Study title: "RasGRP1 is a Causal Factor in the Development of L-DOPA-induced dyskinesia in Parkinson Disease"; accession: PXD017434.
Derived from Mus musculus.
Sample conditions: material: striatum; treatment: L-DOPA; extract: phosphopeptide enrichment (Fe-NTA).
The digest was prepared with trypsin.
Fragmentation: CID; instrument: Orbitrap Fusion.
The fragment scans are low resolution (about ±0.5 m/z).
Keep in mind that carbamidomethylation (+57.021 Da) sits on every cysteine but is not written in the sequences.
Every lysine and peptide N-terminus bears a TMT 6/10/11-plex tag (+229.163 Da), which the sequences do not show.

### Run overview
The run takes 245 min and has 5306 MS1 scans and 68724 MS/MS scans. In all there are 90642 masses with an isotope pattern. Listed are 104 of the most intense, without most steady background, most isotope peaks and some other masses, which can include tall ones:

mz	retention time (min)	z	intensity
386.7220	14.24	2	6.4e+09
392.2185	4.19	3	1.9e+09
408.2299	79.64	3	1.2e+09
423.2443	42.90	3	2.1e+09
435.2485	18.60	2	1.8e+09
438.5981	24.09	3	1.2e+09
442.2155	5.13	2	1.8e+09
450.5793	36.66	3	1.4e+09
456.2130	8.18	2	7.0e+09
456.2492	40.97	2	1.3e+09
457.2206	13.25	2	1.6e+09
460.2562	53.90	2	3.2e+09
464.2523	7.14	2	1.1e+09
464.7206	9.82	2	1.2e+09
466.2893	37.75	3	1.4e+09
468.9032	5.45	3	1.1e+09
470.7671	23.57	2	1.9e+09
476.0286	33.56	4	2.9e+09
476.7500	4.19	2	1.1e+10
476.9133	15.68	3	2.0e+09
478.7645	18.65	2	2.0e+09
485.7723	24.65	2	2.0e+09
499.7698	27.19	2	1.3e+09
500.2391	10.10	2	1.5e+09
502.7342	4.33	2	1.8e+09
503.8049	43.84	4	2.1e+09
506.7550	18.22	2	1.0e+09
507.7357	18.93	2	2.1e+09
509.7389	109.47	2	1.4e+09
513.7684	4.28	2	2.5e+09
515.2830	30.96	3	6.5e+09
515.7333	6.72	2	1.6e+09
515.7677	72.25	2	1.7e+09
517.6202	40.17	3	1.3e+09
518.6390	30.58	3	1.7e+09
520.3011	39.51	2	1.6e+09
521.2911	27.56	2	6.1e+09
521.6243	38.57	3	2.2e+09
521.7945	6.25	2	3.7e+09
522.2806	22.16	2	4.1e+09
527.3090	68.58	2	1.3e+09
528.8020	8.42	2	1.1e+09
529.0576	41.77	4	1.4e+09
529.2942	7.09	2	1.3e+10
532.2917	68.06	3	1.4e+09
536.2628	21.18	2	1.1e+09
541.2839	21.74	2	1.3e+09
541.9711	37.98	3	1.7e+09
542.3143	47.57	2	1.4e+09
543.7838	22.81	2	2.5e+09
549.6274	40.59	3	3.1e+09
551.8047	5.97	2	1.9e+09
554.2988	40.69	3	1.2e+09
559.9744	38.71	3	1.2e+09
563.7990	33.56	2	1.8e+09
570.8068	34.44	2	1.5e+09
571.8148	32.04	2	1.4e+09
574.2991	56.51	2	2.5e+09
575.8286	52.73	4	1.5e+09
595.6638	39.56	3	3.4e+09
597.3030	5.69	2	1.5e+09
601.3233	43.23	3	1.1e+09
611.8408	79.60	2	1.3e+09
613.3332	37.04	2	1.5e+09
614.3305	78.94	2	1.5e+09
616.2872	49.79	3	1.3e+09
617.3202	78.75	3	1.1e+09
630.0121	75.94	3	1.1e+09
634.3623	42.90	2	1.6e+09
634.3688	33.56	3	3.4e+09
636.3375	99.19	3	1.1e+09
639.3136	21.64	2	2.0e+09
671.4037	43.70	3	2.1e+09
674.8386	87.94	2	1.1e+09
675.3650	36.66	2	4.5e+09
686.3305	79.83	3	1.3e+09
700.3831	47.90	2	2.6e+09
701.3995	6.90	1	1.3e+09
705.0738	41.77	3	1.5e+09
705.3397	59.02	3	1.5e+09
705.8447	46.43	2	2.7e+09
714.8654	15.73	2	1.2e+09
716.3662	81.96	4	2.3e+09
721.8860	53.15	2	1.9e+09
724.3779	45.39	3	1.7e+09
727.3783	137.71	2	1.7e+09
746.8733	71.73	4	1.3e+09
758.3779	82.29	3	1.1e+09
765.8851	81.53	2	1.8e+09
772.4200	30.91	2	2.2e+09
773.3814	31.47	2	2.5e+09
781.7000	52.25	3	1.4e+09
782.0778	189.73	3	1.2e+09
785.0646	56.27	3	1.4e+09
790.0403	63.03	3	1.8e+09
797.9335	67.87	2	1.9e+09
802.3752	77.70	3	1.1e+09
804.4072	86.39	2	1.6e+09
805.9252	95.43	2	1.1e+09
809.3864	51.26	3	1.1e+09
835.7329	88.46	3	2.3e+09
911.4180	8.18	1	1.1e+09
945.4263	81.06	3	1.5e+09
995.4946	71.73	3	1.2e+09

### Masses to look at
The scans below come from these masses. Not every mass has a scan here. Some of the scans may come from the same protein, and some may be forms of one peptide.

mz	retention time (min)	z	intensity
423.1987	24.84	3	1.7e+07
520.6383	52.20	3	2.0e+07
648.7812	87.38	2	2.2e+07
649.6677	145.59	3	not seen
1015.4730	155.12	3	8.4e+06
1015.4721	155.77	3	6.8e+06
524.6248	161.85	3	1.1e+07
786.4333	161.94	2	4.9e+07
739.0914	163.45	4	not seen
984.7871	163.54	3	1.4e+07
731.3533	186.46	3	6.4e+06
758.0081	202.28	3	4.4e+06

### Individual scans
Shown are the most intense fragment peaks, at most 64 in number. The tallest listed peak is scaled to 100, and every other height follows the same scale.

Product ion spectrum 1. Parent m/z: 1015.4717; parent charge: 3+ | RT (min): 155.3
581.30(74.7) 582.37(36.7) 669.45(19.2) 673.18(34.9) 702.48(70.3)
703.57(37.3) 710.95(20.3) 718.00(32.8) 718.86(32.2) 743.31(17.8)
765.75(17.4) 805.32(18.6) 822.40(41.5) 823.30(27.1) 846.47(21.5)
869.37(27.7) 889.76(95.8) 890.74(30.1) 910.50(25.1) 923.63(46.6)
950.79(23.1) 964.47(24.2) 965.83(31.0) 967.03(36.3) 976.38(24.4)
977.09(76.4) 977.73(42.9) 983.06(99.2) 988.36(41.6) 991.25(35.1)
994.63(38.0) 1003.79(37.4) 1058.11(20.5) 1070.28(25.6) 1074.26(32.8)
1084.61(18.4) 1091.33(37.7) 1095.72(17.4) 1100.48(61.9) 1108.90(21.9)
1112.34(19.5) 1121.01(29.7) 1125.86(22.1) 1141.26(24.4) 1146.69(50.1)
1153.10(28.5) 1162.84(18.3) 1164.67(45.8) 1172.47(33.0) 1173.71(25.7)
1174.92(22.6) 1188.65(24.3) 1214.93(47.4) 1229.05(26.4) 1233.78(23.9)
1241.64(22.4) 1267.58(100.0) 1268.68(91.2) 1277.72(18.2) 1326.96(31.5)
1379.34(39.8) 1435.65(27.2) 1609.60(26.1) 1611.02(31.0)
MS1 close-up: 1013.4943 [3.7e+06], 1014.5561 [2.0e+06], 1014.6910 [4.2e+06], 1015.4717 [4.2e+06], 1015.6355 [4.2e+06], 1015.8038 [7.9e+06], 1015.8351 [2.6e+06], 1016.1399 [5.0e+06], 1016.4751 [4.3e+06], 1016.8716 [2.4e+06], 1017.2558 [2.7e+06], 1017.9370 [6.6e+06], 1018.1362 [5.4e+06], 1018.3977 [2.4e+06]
Best candidate: GGPFNPGSGGPLPASS(ph)PSSFDGPSPPDPR
Match confidence: 0.45
Runners-up: GGPFNPGSGGPLPASSPSS(ph)FDGPSPPDPR - 0.20; GGPFNPGSGGPLPASSPS(ph)SFDGPSPPDPR - 0.10; GGPFNPGSGGPLPAS(ph)SPSSFDGPSPPDPR - 0.05
Protein: SH3 and multiple ankyrin repeat domains protein 1 (Shank1, D3YZU1)
Peaks accounted for, assuming the first: 581.30 = y5; 582.37 = y5 13C; 702.48 = b5; 703.57 = b5 13C; 805.32 = y15^2 or y8-NH3; 822.40 = y8; 823.30 = y8 13C; 889.76 = y17^2; 983.06 = parent-H3PO4^3; 994.63 = y19^2; 1084.61 = y10; 1112.34 = b21^2; 1172.47 = y24^2; 1229.05 = y25^2; 1267.58 = b12; 1268.68 = b12 13C; 1435.65 = b14 or b28^2; 1609.60 = y15

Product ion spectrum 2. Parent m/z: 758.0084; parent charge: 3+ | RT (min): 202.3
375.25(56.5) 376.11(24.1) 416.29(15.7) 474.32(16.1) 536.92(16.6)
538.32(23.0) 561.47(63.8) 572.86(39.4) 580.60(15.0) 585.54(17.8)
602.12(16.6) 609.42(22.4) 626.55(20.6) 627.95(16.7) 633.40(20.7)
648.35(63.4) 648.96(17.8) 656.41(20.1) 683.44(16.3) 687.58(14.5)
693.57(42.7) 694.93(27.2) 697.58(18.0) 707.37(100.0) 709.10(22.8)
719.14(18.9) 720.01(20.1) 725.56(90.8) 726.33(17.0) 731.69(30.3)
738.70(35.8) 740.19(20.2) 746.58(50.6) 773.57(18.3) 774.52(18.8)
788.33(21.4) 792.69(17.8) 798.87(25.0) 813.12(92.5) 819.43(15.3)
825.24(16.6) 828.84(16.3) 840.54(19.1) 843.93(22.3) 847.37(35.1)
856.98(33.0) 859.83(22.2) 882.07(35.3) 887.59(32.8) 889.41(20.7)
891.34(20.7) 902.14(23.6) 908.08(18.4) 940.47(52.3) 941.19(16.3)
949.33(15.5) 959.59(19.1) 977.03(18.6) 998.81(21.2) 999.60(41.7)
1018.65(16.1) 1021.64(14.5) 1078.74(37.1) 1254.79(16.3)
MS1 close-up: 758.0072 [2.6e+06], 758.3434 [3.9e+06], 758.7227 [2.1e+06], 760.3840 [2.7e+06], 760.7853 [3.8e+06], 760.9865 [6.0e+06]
Best candidate: SSSS(ph)QGS(ph)LMEQISSVVTR
Match confidence: 0.15
Runners-up: SSS(ph)SQGS(ph)LMEQISSVVTR - 0.15; SS(ph)SSQGS(ph)LMEQISSVVTR - 0.15; SS(ph)SS(ph)QGSLMEQISSVVTR - 0.10
Protein: Metabotropic glutamate receptor 5 (Grm5, Q3UVX5), if the peptide is right
Peaks accounted for, assuming the first: 375.25 = y3; 474.32 = y4; 561.47 = y5; 627.95 = b9^2; 648.35 = y6; 683.44 = b10-H2O^2; 694.93 = y13-H3PO4^2; 707.37 = b11-H3PO4^2; 725.56 = parent-H3PO4^3; 813.12 = b12^2; 847.37 = b13-H2O^2; 889.41 = y8; 940.47 = b15-H2O^2; 949.33 = b15^2; 998.81 = b16^2; 1018.65 = y9

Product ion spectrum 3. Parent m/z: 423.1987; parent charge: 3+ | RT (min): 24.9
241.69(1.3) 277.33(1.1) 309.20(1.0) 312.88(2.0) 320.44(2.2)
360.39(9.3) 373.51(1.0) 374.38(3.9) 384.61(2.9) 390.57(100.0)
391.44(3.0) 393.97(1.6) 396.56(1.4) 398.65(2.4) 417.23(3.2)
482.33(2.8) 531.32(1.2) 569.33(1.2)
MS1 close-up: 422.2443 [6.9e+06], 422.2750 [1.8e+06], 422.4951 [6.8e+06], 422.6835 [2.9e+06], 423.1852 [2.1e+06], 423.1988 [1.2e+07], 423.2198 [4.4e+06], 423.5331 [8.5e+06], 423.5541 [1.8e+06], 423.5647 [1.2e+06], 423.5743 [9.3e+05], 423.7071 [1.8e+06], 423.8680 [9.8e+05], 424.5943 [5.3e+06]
Best candidate: SCS(ph)AAGLHR
Match confidence: 0.55
Runners-up: S(ph)CSAAGLHR - 0.40
Protein: 5'-AMP-activated protein kinase catalytic subunit alpha-2 (Prkaa2, Q8BRK8)
Peaks accounted for, assuming the first: 312.88 = y6^2; 384.61 = b5-H2O^2; 390.57 = parent-H3PO4^3; 417.23 = parent-H2O^3; 482.33 = y4

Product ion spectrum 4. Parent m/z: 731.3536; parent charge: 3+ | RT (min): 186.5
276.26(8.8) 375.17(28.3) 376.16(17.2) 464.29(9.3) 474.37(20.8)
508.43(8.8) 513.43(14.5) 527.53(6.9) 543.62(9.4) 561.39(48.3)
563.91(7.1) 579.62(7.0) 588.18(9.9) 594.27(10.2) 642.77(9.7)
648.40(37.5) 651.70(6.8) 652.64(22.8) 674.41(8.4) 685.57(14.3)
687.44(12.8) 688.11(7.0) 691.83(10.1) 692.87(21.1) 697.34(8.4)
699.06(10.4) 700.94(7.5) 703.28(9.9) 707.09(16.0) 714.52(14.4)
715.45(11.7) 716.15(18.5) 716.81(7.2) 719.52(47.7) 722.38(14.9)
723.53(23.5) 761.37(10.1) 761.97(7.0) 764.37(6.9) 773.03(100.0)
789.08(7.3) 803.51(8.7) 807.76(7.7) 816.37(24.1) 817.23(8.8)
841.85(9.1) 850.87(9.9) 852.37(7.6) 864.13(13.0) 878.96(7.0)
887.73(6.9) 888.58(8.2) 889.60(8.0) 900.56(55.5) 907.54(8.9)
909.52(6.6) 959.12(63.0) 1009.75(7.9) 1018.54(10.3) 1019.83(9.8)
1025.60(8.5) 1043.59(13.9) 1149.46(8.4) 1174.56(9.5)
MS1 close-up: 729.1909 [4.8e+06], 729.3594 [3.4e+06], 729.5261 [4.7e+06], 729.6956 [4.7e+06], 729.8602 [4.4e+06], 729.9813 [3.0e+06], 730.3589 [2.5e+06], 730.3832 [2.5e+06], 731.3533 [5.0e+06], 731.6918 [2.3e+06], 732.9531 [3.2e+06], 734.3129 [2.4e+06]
Best candidate: SSSSQGS(ph)LMEQISSVVTR
Match confidence: 0.25
Runners-up: SSS(ph)SQGSLMEQISSVVTR - 0.20; SSSS(ph)QGSLMEQISSVVTR - 0.20; SS(ph)SSQGSLMEQISSVVTR - 0.20
Protein: Metabotropic glutamate receptor 5 (Grm5, Q3UVX5)
Peaks accounted for, assuming the first: 276.26 = y2; 375.17 = y3; 474.37 = y4; 561.39 = y5; 648.40 = y6; 652.64 = b10^2; 699.06 = parent-H3PO4^3; 761.37 = y7; 773.03 = b12^2; 816.37 = b13^2; 900.56 = b15-H2O^2; 909.52 = b15^2; 959.12 = b16^2; 1009.75 = b17^2; 1018.54 = y9; 1043.59 = b8; 1174.56 = b9

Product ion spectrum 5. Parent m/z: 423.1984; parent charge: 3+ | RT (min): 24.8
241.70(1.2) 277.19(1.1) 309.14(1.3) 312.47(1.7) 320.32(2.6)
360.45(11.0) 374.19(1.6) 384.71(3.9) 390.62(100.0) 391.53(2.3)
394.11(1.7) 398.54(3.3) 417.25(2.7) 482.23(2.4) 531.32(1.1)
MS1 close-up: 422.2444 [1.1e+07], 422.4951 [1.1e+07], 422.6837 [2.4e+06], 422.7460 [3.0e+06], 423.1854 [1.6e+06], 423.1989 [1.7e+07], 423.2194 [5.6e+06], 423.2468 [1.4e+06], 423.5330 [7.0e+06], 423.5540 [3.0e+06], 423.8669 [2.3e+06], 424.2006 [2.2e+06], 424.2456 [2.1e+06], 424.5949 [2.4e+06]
Best candidate: S(ph)CSAAGLHR
Match confidence: 0.45
Runners-up: SCS(ph)AAGLHR - 0.45
Protein: 5'-AMP-activated protein kinase catalytic subunit alpha-2 (Prkaa2, Q8BRK8)
Peaks accounted for, assuming the first: 384.71 = b5-H2O^2; 390.62 = parent-H3PO4^3; 417.25 = parent-H2O^3; 482.23 = y4

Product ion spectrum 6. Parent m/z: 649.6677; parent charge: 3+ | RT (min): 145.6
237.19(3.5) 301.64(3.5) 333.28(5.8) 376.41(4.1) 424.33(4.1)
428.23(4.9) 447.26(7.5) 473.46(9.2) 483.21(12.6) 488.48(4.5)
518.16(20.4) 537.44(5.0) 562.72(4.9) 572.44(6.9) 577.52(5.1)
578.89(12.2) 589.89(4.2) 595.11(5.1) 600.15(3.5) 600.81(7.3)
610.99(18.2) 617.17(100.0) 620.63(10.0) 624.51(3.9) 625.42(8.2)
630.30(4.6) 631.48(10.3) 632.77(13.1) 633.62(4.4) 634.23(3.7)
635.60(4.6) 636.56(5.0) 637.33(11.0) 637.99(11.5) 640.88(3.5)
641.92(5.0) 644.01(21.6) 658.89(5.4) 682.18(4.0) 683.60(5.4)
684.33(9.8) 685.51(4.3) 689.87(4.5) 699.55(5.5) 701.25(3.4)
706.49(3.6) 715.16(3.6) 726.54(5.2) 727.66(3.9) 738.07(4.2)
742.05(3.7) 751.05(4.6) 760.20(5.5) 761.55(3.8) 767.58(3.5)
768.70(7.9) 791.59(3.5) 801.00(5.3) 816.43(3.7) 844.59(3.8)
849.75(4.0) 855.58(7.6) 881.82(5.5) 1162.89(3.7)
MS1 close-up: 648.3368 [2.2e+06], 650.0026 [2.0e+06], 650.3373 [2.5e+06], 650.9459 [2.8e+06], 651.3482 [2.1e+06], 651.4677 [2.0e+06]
Best candidate: SPS(ph)PISTLSHLAGSAGR
Match confidence: 0.65
Runners-up: S(ph)PSPISTLSHLAGSAGR - 0.30
Protein: Metabotropic glutamate receptor 5 (Grm5, Q3UVX5)
Peaks accounted for, assuming the first: 447.26 = y5; 483.21 = b3-H3PO4; 518.16 = y6; 578.89 = y12^2; 617.17 = parent-H3PO4^3; 631.48 = y7; 635.60 = y13^2; 644.01 = parent-H2O^3; 658.89 = b10^2; 684.33 = y14^2; 751.05 = b12^2; 791.59 = b5; 855.58 = y9

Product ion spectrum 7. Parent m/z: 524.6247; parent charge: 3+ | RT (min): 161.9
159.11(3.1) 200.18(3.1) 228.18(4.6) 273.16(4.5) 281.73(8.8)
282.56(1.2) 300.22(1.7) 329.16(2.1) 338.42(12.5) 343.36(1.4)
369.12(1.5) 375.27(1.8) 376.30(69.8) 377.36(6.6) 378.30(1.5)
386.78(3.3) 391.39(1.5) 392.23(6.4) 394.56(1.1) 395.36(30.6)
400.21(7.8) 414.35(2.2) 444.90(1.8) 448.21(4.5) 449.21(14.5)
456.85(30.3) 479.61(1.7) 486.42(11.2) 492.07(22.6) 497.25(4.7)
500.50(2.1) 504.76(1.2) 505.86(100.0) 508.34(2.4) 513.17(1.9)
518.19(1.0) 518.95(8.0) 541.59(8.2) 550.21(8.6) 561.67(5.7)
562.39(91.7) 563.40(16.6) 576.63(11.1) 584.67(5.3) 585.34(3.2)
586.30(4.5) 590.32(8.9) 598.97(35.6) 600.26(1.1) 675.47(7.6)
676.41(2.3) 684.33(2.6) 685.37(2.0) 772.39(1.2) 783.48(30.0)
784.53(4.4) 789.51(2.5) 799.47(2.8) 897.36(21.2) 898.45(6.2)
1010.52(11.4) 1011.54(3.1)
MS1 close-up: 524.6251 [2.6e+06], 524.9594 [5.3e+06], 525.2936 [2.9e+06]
Best candidate: SSS(ph)LVNLWK
Match confidence: 0.70
Runners-up: SS(ph)SLVNLWK - 0.20; S(ph)SSLVNLWK - 0.05
Protein: Metabotropic glutamate receptor 5 (Grm5, Q3UVX5)
Peaks accounted for, assuming the first: 159.11 = imm. W; 281.73 = y2^2; 338.42 = y3^2; 376.30 = y1; 377.36 = y1 13C; 392.23 = b5^2; 395.36 = y4^2; 400.21 = b6-H3PO4^2; 449.21 = b6^2; 456.85 = b7-H3PO4^2; 492.07 = parent-H3PO4^3; 505.86 = b7^2; 550.21 = b8-H3PO4^2; 562.39 = y2; 563.40 = y2 13C; 586.30 = b4-H3PO4; 598.97 = b8^2; 675.47 = y3; 676.41 = y3 13C; 684.33 = b4; 783.48 = b5; 784.53 = b5 13C; 789.51 = y4; 799.47 = b6-H3PO4; 897.36 = b6; 898.45 = b6 13C; 1010.52 = b7; 1011.54 = b7 13C

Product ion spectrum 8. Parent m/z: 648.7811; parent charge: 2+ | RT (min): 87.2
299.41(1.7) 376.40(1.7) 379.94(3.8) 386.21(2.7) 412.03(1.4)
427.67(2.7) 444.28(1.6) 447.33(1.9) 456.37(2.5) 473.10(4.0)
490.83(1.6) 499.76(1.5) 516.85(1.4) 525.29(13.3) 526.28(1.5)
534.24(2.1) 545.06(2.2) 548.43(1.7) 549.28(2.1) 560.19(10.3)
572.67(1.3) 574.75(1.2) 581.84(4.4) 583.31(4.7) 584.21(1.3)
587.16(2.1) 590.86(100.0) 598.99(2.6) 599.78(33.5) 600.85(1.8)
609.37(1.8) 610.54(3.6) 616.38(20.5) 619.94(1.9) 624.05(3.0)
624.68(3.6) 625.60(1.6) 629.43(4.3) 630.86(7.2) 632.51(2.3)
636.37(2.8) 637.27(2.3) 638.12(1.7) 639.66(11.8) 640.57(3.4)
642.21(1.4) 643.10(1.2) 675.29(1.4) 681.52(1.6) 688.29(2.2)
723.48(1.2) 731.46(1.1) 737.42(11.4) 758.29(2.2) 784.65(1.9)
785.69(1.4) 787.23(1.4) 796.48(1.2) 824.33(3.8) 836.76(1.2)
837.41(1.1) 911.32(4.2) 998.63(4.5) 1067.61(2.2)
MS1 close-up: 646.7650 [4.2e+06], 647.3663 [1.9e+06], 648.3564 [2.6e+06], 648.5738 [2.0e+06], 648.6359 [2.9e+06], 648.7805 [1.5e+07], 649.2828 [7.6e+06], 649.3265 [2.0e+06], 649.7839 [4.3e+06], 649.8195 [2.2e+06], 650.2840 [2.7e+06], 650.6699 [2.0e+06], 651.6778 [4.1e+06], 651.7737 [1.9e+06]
Best candidate: DYTQSSSS(ph)L
Match confidence: 0.90
Runners-up: DYTQSSS(ph)SL - 0.05
Protein: Metabotropic glutamate receptor 5 (Grm5, Q3UVX5)
Peaks accounted for, assuming the first: 386.21 = y3; 473.10 = y4; 560.19 = y5; 599.78 = parent-H3PO4^2; 639.66 = parent-H2O^2; 688.29 = y6; 737.42 = b4; 824.33 = b5; 911.32 = b6; 998.63 = b7; 1067.61 = b8-H3PO4

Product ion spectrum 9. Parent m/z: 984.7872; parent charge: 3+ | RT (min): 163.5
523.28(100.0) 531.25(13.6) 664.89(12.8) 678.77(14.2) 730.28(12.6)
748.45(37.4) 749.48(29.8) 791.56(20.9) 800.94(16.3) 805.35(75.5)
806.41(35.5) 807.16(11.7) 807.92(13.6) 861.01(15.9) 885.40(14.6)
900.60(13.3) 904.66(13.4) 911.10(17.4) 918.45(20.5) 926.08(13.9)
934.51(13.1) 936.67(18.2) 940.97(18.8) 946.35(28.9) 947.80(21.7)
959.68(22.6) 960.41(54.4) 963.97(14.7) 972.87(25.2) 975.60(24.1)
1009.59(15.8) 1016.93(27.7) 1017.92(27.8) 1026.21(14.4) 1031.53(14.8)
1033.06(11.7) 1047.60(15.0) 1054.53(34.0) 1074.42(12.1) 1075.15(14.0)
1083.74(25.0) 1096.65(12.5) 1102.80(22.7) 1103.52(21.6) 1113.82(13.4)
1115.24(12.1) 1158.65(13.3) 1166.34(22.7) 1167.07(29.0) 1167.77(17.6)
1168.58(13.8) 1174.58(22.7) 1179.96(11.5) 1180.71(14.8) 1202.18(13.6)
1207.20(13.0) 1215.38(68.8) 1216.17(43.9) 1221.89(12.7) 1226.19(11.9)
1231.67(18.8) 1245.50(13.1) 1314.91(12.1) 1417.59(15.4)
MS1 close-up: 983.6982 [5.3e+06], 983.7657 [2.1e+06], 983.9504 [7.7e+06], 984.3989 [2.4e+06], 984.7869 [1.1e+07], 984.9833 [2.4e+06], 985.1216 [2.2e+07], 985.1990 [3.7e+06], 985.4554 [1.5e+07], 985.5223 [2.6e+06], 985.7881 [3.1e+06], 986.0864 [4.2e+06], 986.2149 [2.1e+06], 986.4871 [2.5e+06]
Best candidate: STLFLS(ph)TDAGDEDGGDSGLGPGAPPGPR
Match confidence: 0.65
Runners-up: STLFLST(ph)DAGDEDGGDSGLGPGAPPGPR - 0.20
Protein: SH3 and multiple ankyrin repeat domains protein 1 (Shank1, D3YZU1)
Peaks accounted for, assuming the first: 523.28 = y5; 748.45 = y8; 791.56 = b5; 805.35 = y9; 806.41 = y9 13C; 918.45 = y10; 975.60 = y11; 1017.92 = b18^2; 1031.53 = a7; 1074.42 = b19^2; 1102.80 = b21-H3PO4^2 or b20^2; 1174.58 = b8; 1179.96 = b22^2; 1215.38 = b23^2 or b24-H3PO4^2; 1417.59 = b11

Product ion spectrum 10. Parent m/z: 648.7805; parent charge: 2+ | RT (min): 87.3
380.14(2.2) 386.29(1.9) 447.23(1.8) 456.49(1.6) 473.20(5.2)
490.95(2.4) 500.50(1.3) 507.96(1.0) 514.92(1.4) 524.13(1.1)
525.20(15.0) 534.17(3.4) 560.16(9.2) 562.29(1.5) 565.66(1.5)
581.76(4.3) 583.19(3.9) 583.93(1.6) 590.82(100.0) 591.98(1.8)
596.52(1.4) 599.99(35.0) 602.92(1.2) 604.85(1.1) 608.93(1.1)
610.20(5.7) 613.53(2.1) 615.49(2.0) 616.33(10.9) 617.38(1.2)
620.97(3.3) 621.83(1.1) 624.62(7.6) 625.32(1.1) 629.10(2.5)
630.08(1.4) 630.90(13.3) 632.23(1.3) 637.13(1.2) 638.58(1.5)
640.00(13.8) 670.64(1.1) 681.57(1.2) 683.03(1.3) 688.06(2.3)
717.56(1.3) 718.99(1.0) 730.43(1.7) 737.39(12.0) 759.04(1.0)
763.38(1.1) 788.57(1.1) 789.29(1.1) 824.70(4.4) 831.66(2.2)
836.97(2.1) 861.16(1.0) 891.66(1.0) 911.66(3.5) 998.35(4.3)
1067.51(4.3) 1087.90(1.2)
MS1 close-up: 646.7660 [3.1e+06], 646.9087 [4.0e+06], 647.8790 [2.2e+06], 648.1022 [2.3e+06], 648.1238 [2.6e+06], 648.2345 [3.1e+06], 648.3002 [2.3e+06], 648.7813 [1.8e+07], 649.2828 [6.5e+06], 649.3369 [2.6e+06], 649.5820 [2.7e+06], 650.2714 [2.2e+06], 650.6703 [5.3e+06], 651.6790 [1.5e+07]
Same precursor as scan 8 and at about the same time. The peaks in common include scan 8's b4, b6, b7, y4 and y5.
Best candidate: DYTQSSSS(ph)L
Match confidence: 0.70
Runners-up: DYTQSSS(ph)SL - 0.25; DYTQSS(ph)SSL - 0.05
Protein: Metabotropic glutamate receptor 5 (Grm5, Q3UVX5)
Peaks accounted for, assuming the first: 473.20 = y4; 560.16 = y5; 599.99 = parent-H3PO4^2; 640.00 = parent-H2O^2; 737.39 = b4; 911.66 = b6; 998.35 = b7; 1067.51 = b8-H3PO4

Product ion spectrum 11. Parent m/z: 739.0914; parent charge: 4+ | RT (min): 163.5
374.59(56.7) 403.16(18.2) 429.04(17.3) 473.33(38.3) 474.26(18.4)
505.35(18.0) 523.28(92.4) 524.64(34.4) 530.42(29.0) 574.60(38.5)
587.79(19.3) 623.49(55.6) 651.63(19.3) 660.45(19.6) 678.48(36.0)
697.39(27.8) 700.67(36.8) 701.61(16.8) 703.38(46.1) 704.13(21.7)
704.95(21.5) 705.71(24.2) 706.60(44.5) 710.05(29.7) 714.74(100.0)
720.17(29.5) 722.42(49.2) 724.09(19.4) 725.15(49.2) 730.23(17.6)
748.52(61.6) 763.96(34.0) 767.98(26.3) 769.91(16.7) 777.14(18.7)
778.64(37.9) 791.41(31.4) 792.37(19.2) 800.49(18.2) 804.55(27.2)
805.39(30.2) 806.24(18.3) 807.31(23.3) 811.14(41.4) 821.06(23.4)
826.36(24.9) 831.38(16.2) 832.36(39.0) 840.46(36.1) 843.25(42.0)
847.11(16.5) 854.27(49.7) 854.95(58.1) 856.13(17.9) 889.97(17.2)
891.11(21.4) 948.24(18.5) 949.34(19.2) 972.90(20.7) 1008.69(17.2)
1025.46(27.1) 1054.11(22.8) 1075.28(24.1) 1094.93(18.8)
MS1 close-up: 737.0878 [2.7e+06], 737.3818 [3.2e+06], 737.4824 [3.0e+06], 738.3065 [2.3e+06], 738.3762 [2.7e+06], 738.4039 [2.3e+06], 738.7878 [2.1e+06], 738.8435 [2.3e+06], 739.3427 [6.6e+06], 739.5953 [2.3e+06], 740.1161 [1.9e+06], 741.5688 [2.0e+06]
Best candidate: STLFLS(ph)TDAGDEDGGDSGLGPGAPPGPR isolated at M+1
Match confidence: 0.65
Runners-up: STLFLST(ph)DAGDEDGGDSGLGPGAPPGPR isolated at M+1 - 0.20
Protein: SH3 and multiple ankyrin repeat domains protein 1 (Shank1, D3YZU1)
Peaks accounted for, assuming the first: 505.35 = y5-H2O; 523.28 = y5; 660.45 = b4-H2O or b11-H3PO4^2; 678.48 = b4; 714.74 = parent-H3PO4^4; 748.52 = y8; 791.41 = b5; 792.37 = b5 13C; 805.39 = y9; 806.24 = y9 13C; 811.14 = b14-H3PO4^2; 826.36 = y18^2; 854.27 = y19^2; 889.97 = y20^2; 1025.46 = b19-H3PO4^2; 1054.11 = b20-H3PO4^2

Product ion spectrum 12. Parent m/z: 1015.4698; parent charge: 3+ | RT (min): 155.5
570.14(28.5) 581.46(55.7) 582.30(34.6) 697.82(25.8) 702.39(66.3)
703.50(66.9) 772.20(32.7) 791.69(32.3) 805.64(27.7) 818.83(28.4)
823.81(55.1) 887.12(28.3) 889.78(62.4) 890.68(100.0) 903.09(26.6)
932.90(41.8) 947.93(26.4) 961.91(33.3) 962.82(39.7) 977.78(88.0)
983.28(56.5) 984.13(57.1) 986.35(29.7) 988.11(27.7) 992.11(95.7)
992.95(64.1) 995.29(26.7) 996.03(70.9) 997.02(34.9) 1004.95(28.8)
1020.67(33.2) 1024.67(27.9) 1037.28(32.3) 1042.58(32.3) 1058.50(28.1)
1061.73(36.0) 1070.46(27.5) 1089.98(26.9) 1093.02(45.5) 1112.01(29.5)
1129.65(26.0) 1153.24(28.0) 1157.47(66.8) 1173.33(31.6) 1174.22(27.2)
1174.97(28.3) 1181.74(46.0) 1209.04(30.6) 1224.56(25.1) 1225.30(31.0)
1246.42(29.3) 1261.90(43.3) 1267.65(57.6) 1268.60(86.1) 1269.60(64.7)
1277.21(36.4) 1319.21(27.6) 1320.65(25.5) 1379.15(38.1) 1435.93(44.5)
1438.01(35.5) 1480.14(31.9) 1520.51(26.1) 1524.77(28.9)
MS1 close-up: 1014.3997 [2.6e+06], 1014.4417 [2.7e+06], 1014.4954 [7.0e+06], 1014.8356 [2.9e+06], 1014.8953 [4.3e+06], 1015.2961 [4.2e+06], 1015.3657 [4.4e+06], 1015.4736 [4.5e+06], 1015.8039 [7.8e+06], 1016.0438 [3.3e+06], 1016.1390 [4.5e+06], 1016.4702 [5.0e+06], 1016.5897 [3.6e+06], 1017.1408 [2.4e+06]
Best candidate: GGPFNPGSGGPLPASSPSSFDGPS(ph)PPDPR
Match confidence: 0.35
Runners-up: GGPFNPGSGGPLPASS(ph)PSSFDGPSPPDPR - 0.25; GGPFNPGSGGPLPASSPSS(ph)FDGPSPPDPR - 0.15; GGPFNPGSGGPLPASSPS(ph)SFDGPSPPDPR - 0.10
Protein: SH3 and multiple ankyrin repeat domains protein 1 (Shank1, D3YZU1)
Peaks accounted for, assuming the first: 581.46 = y5; 702.39 = b5; 805.64 = y15^2 or b16^2; 889.78 = y17^2; 983.28 = parent-H3PO4^3; 1267.65 = b12; 1320.65 = y12-H2O or b26-H2O^2

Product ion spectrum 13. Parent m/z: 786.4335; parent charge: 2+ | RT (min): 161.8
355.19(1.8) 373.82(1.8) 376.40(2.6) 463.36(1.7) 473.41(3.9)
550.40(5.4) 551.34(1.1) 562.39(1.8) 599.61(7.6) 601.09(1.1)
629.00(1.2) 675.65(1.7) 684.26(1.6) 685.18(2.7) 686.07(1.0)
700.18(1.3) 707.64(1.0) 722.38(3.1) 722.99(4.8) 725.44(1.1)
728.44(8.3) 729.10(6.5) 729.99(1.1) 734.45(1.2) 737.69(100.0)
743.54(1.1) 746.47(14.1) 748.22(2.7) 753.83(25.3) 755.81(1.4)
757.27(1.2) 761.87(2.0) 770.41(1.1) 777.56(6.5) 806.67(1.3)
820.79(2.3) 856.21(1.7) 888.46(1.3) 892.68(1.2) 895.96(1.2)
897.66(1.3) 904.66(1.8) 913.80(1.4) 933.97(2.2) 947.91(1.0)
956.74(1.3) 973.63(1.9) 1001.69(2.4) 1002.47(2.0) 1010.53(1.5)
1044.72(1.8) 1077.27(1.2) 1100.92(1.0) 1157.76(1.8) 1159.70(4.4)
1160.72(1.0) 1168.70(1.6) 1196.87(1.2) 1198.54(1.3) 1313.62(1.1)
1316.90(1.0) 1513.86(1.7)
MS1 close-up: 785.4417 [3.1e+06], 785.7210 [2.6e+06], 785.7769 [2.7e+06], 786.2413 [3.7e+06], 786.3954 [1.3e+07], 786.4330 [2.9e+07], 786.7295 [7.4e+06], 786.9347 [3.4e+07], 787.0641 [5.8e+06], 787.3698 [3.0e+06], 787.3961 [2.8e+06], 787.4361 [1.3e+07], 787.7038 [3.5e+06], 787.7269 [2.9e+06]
Best candidate: SSS(ph)LVNLWK
Match confidence: 0.70
Runners-up: SS(ph)SLVNLWK - 0.15; S(ph)SSLVNLWK - 0.10
Protein: Metabotropic glutamate receptor 5 (Grm5, Q3UVX5)
Peaks accounted for, assuming the first: 473.41 = b3-H3PO4; 737.69 = parent-H3PO4^2; 777.56 = parent-H2O^2; 1001.69 = y6; 1157.76 = y8-H3PO4

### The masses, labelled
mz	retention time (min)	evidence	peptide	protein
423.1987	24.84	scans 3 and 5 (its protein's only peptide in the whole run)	SCS(ph)AAGLHR (site uncertain)	Prkaa2 (rests on one peptide)
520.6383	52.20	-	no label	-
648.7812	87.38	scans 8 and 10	DYTQSSSS(ph)L (site uncertain)	Grm5
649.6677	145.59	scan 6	SPS(ph)PISTLSHLAGSAGR (site uncertain)	Grm5
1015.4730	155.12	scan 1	GGPFNPGSGGPLPASS(ph)PSSFDGPSPPDPR (site uncertain)	Shank1
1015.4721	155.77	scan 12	GGPFNPGSGGPLPASSPSSFDGPS(ph)PPDPR (site uncertain)	Shank1
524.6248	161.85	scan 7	SSS(ph)LVNLWK (site uncertain)	Grm5
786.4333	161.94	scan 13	SSS(ph)LVNLWK (site uncertain)	Grm5
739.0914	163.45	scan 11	STLFLS(ph)TDAGDEDGGDSGLGPGAPPGPR isolated at M+1 (site uncertain)	Shank1
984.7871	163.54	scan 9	STLFLS(ph)TDAGDEDGGDSGLGPGAPPGPR (site uncertain)	Shank1
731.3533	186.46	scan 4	SSSSQGS(ph)LMEQISSVVTR (site uncertain)	Grm5
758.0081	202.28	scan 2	SSSS(ph)QGS(ph)LMEQISSVVTR (only a guess)	Grm5, if the peptide is right

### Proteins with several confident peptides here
- Scans 1, 9, 11 and 12: 2 peptides of SH3 and multiple ankyrin repeat domains protein 1 (Shank1, D3YZU1). These scans cover residues 959-987 and 1258-1285 of its 2167 residues.
- Scans 4, 6, 7, 8, 10 and 13: 4 peptides of Metabotropic glutamate receptor 5 (Grm5, Q3UVX5). These scans cover residues 858-866, 1014-1030, 1046-1063 and 1195-1203 of its 1203 residues. Scan 2 may belong here too.